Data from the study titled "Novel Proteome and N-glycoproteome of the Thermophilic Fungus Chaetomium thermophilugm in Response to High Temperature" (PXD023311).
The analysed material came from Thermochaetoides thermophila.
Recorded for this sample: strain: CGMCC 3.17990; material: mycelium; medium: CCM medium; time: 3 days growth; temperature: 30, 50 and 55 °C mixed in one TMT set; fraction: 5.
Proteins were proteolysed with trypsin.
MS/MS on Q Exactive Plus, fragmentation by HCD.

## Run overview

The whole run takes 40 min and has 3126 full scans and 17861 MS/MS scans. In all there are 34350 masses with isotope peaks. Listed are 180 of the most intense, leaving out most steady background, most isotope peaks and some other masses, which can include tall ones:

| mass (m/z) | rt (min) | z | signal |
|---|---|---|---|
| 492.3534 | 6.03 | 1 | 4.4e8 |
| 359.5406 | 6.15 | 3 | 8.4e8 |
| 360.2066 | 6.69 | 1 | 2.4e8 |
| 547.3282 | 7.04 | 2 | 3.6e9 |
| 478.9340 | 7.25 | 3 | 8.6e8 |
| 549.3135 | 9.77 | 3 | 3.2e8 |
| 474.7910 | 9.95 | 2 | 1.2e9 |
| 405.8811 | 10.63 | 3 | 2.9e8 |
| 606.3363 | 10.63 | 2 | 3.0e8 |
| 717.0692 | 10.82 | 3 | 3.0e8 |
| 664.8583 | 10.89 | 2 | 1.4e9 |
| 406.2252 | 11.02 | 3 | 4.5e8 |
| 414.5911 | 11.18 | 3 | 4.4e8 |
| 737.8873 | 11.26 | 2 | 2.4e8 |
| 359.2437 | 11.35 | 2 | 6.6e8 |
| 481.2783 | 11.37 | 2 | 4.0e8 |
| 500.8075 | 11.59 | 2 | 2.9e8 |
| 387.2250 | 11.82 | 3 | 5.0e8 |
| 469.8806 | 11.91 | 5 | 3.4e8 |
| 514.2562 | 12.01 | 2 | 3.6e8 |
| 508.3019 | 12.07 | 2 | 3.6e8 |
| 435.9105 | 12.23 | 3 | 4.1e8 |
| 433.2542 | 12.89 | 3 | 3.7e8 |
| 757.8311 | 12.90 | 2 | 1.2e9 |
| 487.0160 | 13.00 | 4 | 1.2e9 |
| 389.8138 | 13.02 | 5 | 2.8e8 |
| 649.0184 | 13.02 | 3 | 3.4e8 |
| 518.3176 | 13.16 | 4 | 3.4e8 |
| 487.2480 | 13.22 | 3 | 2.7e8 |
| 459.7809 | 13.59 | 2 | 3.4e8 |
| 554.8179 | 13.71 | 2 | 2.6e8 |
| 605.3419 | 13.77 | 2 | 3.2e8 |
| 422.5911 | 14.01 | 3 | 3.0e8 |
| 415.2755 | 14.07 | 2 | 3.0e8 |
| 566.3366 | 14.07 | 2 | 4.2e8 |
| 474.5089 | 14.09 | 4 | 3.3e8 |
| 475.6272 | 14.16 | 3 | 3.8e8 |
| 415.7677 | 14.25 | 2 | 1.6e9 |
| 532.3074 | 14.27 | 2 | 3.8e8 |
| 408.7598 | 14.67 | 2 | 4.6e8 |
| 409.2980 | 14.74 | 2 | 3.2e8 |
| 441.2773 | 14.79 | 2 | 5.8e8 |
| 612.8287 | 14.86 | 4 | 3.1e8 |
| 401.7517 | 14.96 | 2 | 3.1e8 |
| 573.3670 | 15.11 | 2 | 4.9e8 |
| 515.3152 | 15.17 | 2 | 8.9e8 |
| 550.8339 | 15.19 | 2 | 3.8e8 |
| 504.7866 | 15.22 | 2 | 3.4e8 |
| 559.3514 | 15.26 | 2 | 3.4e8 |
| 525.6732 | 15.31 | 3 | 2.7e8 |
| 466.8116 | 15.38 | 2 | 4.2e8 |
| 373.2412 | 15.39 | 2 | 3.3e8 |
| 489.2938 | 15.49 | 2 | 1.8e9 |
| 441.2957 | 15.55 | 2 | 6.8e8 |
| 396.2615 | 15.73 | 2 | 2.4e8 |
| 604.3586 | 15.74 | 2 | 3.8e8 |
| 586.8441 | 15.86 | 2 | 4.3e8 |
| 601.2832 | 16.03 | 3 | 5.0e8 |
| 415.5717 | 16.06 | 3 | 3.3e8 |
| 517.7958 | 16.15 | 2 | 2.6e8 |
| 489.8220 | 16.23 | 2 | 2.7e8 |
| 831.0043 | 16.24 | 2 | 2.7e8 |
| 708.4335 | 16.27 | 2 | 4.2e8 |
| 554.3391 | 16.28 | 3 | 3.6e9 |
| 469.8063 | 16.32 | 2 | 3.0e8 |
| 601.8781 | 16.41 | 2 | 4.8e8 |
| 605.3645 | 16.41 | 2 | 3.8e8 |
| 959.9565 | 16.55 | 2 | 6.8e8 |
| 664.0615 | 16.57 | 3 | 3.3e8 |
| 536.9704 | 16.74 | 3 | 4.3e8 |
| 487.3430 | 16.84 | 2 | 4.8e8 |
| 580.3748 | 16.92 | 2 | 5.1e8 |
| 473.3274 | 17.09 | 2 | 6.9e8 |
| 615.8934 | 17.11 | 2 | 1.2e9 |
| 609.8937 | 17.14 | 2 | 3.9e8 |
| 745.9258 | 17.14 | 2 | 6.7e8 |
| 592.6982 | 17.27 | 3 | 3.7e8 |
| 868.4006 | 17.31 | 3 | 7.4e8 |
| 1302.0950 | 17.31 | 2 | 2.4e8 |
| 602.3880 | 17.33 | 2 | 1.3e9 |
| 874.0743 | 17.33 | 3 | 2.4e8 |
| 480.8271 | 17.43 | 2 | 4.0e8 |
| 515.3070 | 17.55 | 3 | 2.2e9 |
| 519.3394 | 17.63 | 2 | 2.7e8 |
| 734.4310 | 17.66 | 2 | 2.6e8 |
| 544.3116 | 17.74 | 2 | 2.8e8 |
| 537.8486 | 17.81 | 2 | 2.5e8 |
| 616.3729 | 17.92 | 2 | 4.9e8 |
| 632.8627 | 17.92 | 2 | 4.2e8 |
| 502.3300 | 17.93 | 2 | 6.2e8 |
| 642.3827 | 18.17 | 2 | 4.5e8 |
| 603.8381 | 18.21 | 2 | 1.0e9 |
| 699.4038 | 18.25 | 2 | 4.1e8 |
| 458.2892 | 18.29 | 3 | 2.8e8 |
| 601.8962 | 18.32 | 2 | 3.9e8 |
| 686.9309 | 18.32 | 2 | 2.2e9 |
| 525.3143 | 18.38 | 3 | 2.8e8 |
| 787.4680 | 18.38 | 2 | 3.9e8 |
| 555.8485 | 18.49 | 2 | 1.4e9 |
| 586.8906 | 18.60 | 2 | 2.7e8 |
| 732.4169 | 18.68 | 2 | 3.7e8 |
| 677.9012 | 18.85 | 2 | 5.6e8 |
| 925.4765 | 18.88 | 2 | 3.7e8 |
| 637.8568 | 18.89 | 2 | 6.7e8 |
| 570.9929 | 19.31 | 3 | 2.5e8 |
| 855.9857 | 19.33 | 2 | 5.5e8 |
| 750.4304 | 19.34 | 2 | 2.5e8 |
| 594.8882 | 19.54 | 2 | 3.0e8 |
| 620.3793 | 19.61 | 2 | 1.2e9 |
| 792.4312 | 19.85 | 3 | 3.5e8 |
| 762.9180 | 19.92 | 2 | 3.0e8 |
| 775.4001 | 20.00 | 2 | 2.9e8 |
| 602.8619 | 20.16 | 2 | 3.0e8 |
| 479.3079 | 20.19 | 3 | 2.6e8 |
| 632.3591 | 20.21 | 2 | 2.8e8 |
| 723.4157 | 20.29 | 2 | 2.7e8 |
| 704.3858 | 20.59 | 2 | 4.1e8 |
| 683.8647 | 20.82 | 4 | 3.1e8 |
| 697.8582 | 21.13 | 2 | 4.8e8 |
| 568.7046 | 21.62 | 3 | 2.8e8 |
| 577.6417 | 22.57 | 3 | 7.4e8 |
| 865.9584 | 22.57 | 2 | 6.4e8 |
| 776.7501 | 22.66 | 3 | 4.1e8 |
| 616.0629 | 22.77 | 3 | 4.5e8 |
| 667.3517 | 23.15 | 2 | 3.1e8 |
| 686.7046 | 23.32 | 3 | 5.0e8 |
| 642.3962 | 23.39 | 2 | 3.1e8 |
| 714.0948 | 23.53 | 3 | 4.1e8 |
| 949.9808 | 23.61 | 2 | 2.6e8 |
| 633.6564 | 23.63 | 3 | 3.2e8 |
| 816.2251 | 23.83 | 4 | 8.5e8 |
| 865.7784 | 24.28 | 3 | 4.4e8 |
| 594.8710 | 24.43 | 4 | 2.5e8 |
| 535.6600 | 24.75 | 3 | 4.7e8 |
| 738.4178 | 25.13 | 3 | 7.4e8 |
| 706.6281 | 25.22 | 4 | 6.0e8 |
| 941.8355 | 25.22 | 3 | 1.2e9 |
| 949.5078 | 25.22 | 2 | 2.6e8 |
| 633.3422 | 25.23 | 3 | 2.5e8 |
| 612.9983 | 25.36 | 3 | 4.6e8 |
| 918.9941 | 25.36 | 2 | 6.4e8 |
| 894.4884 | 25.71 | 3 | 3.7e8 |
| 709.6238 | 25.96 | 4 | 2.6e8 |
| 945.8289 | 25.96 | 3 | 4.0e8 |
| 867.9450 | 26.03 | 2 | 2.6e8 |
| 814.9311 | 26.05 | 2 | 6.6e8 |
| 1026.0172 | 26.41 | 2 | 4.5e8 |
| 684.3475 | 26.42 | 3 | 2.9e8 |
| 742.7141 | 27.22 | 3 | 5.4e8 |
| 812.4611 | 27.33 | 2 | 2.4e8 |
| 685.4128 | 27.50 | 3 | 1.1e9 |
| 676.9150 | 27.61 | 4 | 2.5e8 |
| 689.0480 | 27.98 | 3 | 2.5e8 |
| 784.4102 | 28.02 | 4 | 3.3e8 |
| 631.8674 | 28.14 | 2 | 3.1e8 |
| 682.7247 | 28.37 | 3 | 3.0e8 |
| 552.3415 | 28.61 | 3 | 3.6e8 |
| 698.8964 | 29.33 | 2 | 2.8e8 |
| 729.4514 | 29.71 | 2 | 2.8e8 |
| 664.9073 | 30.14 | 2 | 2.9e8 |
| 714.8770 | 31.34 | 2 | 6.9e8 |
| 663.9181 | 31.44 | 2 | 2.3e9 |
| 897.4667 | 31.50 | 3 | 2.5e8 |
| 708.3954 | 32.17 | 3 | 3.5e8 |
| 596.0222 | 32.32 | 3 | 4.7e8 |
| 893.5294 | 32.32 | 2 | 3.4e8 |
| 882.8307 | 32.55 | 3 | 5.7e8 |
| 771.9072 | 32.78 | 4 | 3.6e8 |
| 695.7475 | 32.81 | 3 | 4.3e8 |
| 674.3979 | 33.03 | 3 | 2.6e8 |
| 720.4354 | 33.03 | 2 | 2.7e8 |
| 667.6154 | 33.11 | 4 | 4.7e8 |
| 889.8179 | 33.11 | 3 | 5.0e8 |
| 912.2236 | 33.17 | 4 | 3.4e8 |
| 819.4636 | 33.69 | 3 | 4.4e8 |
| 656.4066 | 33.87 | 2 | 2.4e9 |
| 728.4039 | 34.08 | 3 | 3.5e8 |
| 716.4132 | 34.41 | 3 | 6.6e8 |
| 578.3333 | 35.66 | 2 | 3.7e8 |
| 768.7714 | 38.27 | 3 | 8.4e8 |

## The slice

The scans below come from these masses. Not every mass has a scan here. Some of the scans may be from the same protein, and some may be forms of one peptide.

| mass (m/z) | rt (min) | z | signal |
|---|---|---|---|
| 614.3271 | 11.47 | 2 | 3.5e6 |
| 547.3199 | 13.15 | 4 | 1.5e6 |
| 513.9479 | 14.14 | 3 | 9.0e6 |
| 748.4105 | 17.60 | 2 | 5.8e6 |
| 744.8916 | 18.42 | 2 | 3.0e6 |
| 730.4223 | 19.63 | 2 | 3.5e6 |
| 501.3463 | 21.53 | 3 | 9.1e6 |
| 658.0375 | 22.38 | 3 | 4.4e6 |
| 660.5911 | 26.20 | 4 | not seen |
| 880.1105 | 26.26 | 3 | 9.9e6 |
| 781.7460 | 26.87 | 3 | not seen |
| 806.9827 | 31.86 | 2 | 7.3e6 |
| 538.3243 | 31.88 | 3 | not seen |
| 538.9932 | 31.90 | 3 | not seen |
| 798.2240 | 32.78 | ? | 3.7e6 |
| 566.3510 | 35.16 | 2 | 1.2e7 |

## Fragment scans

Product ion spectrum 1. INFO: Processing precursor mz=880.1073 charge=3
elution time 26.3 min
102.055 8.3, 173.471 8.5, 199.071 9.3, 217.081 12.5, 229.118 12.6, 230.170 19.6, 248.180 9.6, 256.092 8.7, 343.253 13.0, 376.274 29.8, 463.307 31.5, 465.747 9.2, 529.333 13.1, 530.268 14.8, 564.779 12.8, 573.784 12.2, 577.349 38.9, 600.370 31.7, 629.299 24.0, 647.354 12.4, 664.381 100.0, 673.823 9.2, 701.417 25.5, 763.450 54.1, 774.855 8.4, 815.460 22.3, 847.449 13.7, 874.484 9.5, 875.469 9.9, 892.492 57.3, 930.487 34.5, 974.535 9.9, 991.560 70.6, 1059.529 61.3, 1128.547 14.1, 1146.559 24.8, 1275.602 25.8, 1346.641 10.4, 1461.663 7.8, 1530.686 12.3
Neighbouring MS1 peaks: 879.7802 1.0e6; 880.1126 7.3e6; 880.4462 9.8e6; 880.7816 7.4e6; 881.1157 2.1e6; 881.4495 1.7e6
Marked peaks: y4 664.381 | y7 991.560 | b7 1059.529 | y6 892.492 | y5 763.450 | y3 577.349 | b6 930.487 | b3 600.370 | y2 463.307 | y1 376.274 | b9 1275.602 | b4 701.417 | b8 1146.559 | b5 815.460 | tag ion 230.170 | b8-H2O 1128.547 | b2 529.333 | b1 343.253 | internal-VE 229.118 | internal-ES 217.081 | y4-NH3 647.354 | b12-H2O 1530.686 | b10 1346.641 | y6-NH3 875.469 | y7-NH3 974.535 | y6-H2O 874.484 | internal-ES-H2O 199.071 | imm E 102.055 | b11 1461.663
ID: (tmt)-IWATNDESEADSVVEVSNSK(tmt)
ID confidence: 99%
Alternative assignments: -

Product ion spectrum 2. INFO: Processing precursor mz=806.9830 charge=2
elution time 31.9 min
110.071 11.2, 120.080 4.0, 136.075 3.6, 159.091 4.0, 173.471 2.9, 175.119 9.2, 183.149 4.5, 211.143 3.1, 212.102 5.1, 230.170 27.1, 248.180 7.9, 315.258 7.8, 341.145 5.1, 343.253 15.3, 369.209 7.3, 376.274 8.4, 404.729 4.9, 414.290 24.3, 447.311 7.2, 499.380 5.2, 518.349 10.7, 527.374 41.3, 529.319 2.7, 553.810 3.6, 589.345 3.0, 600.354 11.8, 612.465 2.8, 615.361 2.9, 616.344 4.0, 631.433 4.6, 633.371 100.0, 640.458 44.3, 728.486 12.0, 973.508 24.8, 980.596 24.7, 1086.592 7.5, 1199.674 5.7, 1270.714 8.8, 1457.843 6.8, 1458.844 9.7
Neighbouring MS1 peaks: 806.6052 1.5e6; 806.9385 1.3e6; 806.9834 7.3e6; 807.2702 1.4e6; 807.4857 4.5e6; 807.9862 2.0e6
Marked peaks: y5 633.371 | b4 640.458 | b3 527.374 | tag ion 230.170 | y8 973.508 | b7 980.596 | b2 414.290 | b1 343.253 | y1 175.119 | y11 1270.714 | a1 315.258 | y9 1086.592 | y10 1199.674 | a3 499.380 | internal-PQD 341.145 | internal-IP-CO 183.149 | y5-NH3 616.344 | imm F 120.080 | internal-IP 211.143 | y5-H2O 615.361 | a4 612.465
ID: (tmt)-LAIIPQDPTLFR
ID confidence: 99%
Alternative assignments: -

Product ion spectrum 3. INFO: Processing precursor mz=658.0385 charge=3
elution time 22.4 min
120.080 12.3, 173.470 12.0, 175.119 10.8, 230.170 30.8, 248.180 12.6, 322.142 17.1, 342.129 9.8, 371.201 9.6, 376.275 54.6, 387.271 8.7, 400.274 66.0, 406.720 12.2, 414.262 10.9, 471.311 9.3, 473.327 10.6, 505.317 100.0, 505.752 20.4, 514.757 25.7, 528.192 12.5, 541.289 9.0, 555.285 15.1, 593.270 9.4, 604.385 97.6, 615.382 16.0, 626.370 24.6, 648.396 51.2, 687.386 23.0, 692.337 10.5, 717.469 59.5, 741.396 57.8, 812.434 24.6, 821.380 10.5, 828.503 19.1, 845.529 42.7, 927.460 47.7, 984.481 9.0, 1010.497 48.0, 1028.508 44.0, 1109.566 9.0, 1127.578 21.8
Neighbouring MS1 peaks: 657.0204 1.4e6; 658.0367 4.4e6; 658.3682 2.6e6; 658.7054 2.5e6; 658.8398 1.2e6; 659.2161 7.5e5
Marked peaks: y2 505.317 | y3 604.385 | b2 400.274 | y4 717.469 | b5 741.396 | y1 376.275 | b8-H2O 1010.497 | b7 927.460 | b8 1028.508 | y5 845.529 | tag ion 230.170 | b4 626.370 | b6 812.434 | b9 1127.578 | y5-NH3 828.503 | internal-PEDAD 528.192 | y5-H2O^2+ 414.262 | internal-PED 342.129 | b9-H2O 1109.566
ID: (tmt)-AVPEDADTVQLVEK(tmt)
ID confidence: 99%
Alternative assignments: -

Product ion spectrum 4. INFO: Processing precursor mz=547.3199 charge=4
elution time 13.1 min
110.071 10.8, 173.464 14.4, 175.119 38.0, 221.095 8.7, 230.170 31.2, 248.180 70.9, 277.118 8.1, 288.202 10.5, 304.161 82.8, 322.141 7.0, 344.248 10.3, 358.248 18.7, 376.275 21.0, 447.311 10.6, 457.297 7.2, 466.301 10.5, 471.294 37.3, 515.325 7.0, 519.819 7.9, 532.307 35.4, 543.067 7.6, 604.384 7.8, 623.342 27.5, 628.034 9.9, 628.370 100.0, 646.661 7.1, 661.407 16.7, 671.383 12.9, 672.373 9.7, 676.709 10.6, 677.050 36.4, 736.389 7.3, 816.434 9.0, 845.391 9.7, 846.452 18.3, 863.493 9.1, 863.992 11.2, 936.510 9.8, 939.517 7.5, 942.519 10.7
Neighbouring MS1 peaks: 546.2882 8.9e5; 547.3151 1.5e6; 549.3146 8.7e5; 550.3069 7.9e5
Marked peaks: b10^3+ 628.370 | y2 304.161 | y1 175.119 | b4^2+ 471.294 | tag ion 230.170 | y8^2+ 623.342 | b2^2+ 358.248 | b11^3+ 671.383 | internal-PPFQK(tmt)D 942.519 | b5^2+ 519.819 | y10^2+ 736.389
ID: (tmt)-QK(tmt)PEPPFQK(tmt)DER
ID confidence: 45%
Alternative assignments: -

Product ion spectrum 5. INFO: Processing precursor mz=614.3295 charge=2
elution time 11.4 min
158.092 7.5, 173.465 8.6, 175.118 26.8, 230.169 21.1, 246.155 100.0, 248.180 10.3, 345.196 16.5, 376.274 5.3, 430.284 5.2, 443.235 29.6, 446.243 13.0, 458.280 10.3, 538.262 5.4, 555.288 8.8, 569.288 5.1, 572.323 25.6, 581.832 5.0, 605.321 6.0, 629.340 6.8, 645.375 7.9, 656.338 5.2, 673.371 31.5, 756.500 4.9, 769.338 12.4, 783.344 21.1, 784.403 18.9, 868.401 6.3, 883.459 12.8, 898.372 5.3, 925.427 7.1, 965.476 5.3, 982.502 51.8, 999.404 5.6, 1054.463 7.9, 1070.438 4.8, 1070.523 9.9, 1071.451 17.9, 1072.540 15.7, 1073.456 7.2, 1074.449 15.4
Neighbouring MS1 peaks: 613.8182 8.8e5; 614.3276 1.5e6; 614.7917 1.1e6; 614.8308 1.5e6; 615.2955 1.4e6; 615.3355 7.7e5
Marked peaks: y2 246.155 | b7 982.502 | b4 673.371 | y1 175.118 | b3 572.323 | tag ion 230.169 | b1 345.196 | y8 883.459 | b2 458.280 | y5 555.288 | a4 645.375 | y1-NH3 158.092 | prec-H2O^2+ 605.321 | y5-NH3 538.262 | b7-NH3 965.476 | y6 656.338 | a2 430.284
ID: (tmt)-DLNTPPDAR
ID confidence: 99%
Alternative assignments: -
Probable co-eluting peptide: (tmt)-TDYC(cam)VGER, charge 2, m/z 614.79; its peaks: b2 446.243 | b4 769.338 | y6 783.344 | b5 868.401 | y7 898.372 | b6 925.427 | b7 1054.463

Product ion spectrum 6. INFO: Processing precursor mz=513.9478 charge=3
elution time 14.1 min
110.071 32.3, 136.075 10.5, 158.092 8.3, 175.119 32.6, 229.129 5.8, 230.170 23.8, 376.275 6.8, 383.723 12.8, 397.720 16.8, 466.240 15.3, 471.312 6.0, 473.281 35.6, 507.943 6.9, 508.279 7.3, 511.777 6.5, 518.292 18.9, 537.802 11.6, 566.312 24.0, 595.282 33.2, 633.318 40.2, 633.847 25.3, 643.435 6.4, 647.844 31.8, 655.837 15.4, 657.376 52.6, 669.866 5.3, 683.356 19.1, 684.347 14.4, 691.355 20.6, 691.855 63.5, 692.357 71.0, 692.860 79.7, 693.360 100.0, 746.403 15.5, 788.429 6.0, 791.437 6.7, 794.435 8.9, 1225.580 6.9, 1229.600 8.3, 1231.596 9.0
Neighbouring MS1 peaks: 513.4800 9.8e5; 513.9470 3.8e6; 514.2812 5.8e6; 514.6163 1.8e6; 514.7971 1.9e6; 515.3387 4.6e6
Marked peaks: b4 657.376 | y5 633.318 | y1 175.119 | imm H 110.071 | tag ion 230.170 | y4 518.292 | b5^2+ 397.720 | y6 746.403 | b5 794.435 | y1-NH3 158.092 | prec-H2O^3+ isotope 508.279 | prec-H2O^3+ 507.943 | b7^2+ 511.777 | b2 471.312
ID: (tmt)-QLADHIDEITR
ID confidence: 99%
Alternative assignments: -

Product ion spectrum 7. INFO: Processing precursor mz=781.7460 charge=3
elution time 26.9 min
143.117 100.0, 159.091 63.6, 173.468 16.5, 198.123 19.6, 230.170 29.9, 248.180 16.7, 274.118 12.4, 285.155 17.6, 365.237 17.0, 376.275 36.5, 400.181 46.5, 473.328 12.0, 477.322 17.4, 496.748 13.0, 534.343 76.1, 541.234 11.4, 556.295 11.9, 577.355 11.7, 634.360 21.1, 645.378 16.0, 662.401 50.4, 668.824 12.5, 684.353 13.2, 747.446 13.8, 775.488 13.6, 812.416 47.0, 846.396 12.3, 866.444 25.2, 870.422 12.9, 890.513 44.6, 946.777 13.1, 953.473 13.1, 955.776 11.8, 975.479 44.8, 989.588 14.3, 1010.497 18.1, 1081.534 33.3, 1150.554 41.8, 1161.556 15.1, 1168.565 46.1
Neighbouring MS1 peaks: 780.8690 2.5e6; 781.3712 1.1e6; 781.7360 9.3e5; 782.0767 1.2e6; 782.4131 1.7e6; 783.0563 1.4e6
Marked peaks: y3 534.343 | imm W 159.091 | y4 662.401 | b10 1168.565 | y6 890.513 | b10-H2O 1150.554 | y1 376.275 | b9 1081.534 | tag ion 230.170 | b6 866.444 | b8 1010.497 | y2 477.322 | y4-NH3 645.378 | y7 989.588 | y5 775.488 | b7 953.473 | internal-SW 274.118 | b3 577.355
ID: (tmt)-LYASSDSGASWVDIQGTK(tmt)
ID confidence: 99%
Alternative assignments: -

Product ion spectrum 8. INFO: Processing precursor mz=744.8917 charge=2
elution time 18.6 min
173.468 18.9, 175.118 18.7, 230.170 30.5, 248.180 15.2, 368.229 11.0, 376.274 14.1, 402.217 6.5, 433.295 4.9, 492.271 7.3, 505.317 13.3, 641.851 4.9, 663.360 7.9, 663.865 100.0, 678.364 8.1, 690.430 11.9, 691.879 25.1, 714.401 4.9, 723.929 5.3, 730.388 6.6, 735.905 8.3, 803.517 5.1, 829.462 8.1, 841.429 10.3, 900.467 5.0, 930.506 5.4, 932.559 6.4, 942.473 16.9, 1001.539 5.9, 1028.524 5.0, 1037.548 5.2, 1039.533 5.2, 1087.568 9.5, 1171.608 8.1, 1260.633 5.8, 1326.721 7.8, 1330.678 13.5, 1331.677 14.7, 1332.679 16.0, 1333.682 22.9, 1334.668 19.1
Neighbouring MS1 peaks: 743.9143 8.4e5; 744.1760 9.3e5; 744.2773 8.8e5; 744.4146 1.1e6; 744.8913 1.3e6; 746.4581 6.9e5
Marked peaks: no ion series assigned
ID: unknown

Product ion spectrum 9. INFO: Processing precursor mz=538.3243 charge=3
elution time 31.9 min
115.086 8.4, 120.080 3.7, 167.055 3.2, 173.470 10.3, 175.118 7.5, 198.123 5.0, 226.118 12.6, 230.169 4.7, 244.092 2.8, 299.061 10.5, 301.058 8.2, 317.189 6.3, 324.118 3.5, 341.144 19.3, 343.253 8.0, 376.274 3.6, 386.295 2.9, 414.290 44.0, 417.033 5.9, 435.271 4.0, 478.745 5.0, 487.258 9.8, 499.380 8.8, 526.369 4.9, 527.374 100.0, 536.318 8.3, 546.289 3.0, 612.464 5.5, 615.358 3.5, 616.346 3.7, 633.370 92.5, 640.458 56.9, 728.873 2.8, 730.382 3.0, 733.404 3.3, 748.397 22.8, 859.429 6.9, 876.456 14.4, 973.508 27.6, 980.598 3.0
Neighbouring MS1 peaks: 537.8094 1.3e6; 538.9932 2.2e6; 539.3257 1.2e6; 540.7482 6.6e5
The same neutral mass as scan 2, in a different charge state and at about the same time. The peaks in common include that scan's b1, b2, b3, b4, b7, y1, y5 and y8.
Marked peaks: b3 527.374 | y5 633.370 | b4 640.458 | b2 414.290 | y8 973.508 | y6 748.397 | internal-PQD 341.144 | y7 876.456 | internal-PQ 226.118 | y8^2+ 487.258 | a3 499.380 | y4 536.318 | b1 343.253 | y1 175.118 | y7-NH3 859.429 | y5^2+ 317.189 | a4 612.464 | internal-PQ-CO 198.123 | y8-NH3^2+ 478.745 | tag ion 230.169 | y3 435.271 | y5-NH3 616.346 | imm F 120.080 | y5-H2O 615.358 | b7 980.598 | y6-H2O 730.382 | a2 386.295 | internal-QD 244.092
ID: (tmt)-LAIIPQDPTLFR
ID confidence: 99%
Alternative assignments: -

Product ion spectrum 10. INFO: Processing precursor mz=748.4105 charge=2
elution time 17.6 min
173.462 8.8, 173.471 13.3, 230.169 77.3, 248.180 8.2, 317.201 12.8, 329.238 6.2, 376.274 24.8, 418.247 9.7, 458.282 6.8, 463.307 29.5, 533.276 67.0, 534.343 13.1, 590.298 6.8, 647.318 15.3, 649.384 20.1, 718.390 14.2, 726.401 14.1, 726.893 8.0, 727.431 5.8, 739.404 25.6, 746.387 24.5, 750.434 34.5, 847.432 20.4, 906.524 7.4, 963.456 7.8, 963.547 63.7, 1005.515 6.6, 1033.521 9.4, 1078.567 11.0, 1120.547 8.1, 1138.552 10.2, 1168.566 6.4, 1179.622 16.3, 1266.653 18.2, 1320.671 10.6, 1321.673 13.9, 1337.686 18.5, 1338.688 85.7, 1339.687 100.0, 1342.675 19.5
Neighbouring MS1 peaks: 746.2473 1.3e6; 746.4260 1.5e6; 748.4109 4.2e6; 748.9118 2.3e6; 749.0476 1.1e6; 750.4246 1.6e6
Marked peaks: tag ion 230.169 | b3 533.276 | y7 963.547 | y4 750.434 | y2 463.307 | prec-H2O^2+ 739.404 | y1 376.274 | b6 746.387 | b7 847.432 | y3 649.384 | y9 1179.622 | b5 647.318 | a6 718.390 | b1 317.201 | y8 1078.567 | b2 418.247 | b8 1033.521 | b9 1120.547 | y6 906.524 | b4 590.298 | a8 1005.515
ID: (tmt)-STDGGVTWSK(tmt)
ID confidence: 99%
Alternative assignments: -

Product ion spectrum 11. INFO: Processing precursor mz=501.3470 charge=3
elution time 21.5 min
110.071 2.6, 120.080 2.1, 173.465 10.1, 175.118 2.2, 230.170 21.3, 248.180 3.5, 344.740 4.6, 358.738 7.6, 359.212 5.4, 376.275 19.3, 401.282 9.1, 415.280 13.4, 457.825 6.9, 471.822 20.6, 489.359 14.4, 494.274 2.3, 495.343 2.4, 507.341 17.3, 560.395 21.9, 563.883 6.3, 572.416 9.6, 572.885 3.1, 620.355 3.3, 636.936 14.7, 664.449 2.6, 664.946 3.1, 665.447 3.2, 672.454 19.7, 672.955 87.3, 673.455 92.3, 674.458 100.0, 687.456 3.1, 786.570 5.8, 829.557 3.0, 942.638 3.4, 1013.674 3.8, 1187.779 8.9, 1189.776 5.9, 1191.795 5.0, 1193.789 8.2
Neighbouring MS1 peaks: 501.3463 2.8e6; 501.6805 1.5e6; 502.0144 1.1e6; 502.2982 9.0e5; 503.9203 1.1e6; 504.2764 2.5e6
Marked peaks: y3 560.395 | tag ion 230.170 | b4^2+ 471.822 | y1 376.275 | b5^2+ 507.341 | y2 489.359 | b3^2+ 415.280 | y6^2+ 572.416 | b2^2+ 358.738 | b6^2+ 563.883 | y5 786.570 | b1 359.212 | b5 1013.674 | b4 942.638 | b3 829.557 | prec-H2O^3+ 495.343
ID: (tmt)-EK(tmt)LLALK(tmt)
ID confidence: 99%
Alternative assignments: -

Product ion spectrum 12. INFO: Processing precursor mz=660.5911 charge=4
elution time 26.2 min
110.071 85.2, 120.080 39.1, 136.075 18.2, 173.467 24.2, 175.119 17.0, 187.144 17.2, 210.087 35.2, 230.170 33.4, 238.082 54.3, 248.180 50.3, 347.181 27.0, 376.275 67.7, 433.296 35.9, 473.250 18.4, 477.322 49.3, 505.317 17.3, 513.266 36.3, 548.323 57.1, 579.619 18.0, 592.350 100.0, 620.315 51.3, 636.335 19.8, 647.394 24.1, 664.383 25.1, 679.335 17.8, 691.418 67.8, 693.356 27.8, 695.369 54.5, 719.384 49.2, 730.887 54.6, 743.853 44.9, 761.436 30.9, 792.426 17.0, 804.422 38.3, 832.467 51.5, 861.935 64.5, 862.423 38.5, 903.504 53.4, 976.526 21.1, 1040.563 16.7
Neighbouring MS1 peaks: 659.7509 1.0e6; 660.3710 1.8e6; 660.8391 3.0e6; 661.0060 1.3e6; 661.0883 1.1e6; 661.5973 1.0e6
Marked peaks: y1 376.275 | tag ion 230.170 | y4 664.383
ID: (tmt)-IWATNDESEADSVVEVSNSK(tmt) with an M+1 precursor
ID confidence: 55%
Alternative assignments: (tmt)-SSGSIGRM(ox)VGVVSGSGNGNGNGSK(tmt) (prob. 10%)
More than one sequence is compatible with the scan.

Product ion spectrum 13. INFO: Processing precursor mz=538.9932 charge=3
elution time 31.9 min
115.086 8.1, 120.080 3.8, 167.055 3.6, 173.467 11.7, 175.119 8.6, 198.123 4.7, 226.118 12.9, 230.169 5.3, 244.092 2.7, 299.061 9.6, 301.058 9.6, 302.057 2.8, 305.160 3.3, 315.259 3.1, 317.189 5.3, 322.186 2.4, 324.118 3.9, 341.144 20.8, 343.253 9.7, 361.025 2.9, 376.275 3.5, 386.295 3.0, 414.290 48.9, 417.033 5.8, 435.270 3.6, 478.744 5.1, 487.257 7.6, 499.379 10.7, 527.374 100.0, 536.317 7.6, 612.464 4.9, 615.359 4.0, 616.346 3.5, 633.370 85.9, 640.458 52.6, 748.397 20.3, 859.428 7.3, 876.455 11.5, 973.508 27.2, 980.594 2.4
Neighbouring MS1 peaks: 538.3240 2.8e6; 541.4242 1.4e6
Marked peaks: b3 527.374 | y5 633.370 | b4 640.458 | b2 414.290 | y8 973.508 | internal-PQD 341.144 | y6 748.397 | internal-PQ 226.118 | y7 876.455 | a3 499.379 | b1 343.253 | y1 175.119 | y8^2+ 487.257 | y4 536.317 | y7-NH3 859.428 | y5^2+ 317.189 | tag ion 230.169 | y8-NH3^2+ 478.744 | a4 612.464 | internal-PQ-CO 198.123 | y5-H2O 615.359 | imm F 120.080 | y3 435.270 | y5-NH3 616.346 | y2-NH3 305.160 | a1 315.259 | a2 386.295 | internal-QD 244.092 | b7 980.594 | y2 322.186
ID: (tmt)-LAIIPQDPTLFR with an M+2 precursor
ID confidence: 99%
Alternative assignments: -

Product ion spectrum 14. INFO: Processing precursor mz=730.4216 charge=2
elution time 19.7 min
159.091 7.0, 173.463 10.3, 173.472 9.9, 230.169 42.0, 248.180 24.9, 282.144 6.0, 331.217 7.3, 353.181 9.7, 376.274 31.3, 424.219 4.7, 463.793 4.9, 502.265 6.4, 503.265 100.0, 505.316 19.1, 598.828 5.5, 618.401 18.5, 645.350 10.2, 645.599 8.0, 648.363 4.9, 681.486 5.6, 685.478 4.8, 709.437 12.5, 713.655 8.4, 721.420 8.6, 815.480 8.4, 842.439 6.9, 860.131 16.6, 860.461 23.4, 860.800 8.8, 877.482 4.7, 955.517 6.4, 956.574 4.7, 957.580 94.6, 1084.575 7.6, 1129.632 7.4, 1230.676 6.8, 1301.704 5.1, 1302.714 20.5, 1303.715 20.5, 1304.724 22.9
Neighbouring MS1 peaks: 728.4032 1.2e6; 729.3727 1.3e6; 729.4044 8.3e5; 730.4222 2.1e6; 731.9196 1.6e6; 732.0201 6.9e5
Marked peaks: b3 503.265 | y6 957.580 | tag ion 230.169 | y1 376.274 | y2 505.316 | y3 618.401 | prec-H2O^2+ 721.420 | b8 1084.575 | y8 1129.632 | b1 331.217 | b6 842.439
ID: (tmt)-TGDPELLEK(tmt)
ID confidence: 99%
Alternative assignments: -

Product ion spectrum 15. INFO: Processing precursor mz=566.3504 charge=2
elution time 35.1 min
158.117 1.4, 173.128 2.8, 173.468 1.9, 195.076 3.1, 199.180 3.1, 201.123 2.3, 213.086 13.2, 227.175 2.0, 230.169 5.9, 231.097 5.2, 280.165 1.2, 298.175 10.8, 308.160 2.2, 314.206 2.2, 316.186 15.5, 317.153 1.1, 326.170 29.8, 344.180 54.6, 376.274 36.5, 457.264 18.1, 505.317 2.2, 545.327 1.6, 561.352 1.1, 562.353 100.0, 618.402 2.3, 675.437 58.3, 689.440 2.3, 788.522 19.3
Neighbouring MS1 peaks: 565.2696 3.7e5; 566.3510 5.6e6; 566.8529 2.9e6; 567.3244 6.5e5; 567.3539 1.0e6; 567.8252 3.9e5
Marked peaks: y2 562.353 | y3 675.437 | b3 344.180 | y1 376.274 | b3-H2O 326.170 | y4 788.522 | b4 457.264 | a3 316.186 | b2-H2O 213.086 | tag ion 230.169 | b2 231.097 | internal-LL-CO 199.180 | internal-SL-CO 173.128 | internal-SL 201.123 | internal-SLL 314.206 | internal-LL 227.175 | y2-NH3 545.327
ID: (ac)-TSLLIWK(tmt)
ID confidence: 99%
Alternative assignments: -

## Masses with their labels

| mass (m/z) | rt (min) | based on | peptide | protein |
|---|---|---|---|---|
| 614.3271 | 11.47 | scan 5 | (tmt)-DLNTPPDAR | 5'-Nucleotidase C-terminal domain-containing protein (G0SG31) |
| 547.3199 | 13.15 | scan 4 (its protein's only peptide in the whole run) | (tmt)-QK(tmt)PEPPFQK(tmt)DER (only a guess) | Chromatin modification-related protein EAF3 (G0S243), if the peptide is right (rests on one peptide) |
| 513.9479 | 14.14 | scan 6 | (tmt)-QLADHIDEITR | ATPase inhibitor, mitochondrial (G0SBQ4) |
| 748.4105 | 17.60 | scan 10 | (tmt)-STDGGVTWSK(tmt) | CBM1 domain-containing protein (G0SA22) |
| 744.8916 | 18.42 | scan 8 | unlabelled | - |
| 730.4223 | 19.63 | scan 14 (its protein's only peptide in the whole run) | (tmt)-TGDPELLEK(tmt) | Exocyst complex component Sec8 (G0SE01) (rests on one peptide) |
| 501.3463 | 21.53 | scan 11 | (tmt)-EK(tmt)LLALK(tmt) | ATPase inhibitor, mitochondrial (G0SBQ4) |
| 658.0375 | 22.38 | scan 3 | (tmt)-AVPEDADTVQLVEK(tmt) | 5'-Nucleotidase C-terminal domain-containing protein (G0SG31) |
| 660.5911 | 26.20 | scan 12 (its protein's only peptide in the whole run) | (tmt)-IWATNDESEADSVVEVSNSK(tmt) with an M+1 precursor (uncertain) | Putative complex I protein (G0S110), if the peptide is right (rests on one peptide) |
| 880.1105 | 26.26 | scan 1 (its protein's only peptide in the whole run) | (tmt)-IWATNDESEADSVVEVSNSK(tmt) | Putative complex I protein (G0S110) (rests on one peptide) |
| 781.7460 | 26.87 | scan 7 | (tmt)-LYASSDSGASWVDIQGTK(tmt) | CBM1 domain-containing protein (G0SA22) |
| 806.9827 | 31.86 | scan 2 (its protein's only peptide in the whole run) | (tmt)-LAIIPQDPTLFR | ATP-binding cassette transporter protein YOR1-like protein (G0SE28) (rests on one peptide) |
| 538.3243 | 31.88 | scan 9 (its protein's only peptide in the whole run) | (tmt)-LAIIPQDPTLFR | ATP-binding cassette transporter protein YOR1-like protein (G0SE28) (rests on one peptide) |
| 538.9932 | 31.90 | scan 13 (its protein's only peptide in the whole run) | (tmt)-LAIIPQDPTLFR with an M+2 precursor | ATP-binding cassette transporter protein YOR1-like protein (G0SE28) (rests on one peptide) |
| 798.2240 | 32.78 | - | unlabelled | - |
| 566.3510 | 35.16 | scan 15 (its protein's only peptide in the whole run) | (ac)-TSLLIWK(tmt) | Uncharacterized protein (G0SBG2) (rests on one peptide) |

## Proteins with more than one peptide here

- Scans 3 and 5: 2 peptides of 5'-Nucleotidase C-terminal domain-containing protein (CTHT_0064850, G0SG31, Chaetomium thermophilum). These scans cover residues 17-25 and 233-246 of its 603 residues.
- Scans 6 and 11: 2 peptides of ATPase inhibitor, mitochondrial (CTHT_0054400, G0SBQ4, Chaetomium thermophilum). These scans cover residues 63-69 and 81-91 of its 98 residues.
- Scans 7 and 10: 2 peptides of CBM1 domain-containing protein (CTHT_0040730, G0SA22, Chaetomium thermophilum). These scans cover residues 171-180 and 686-703 of its 836 residues.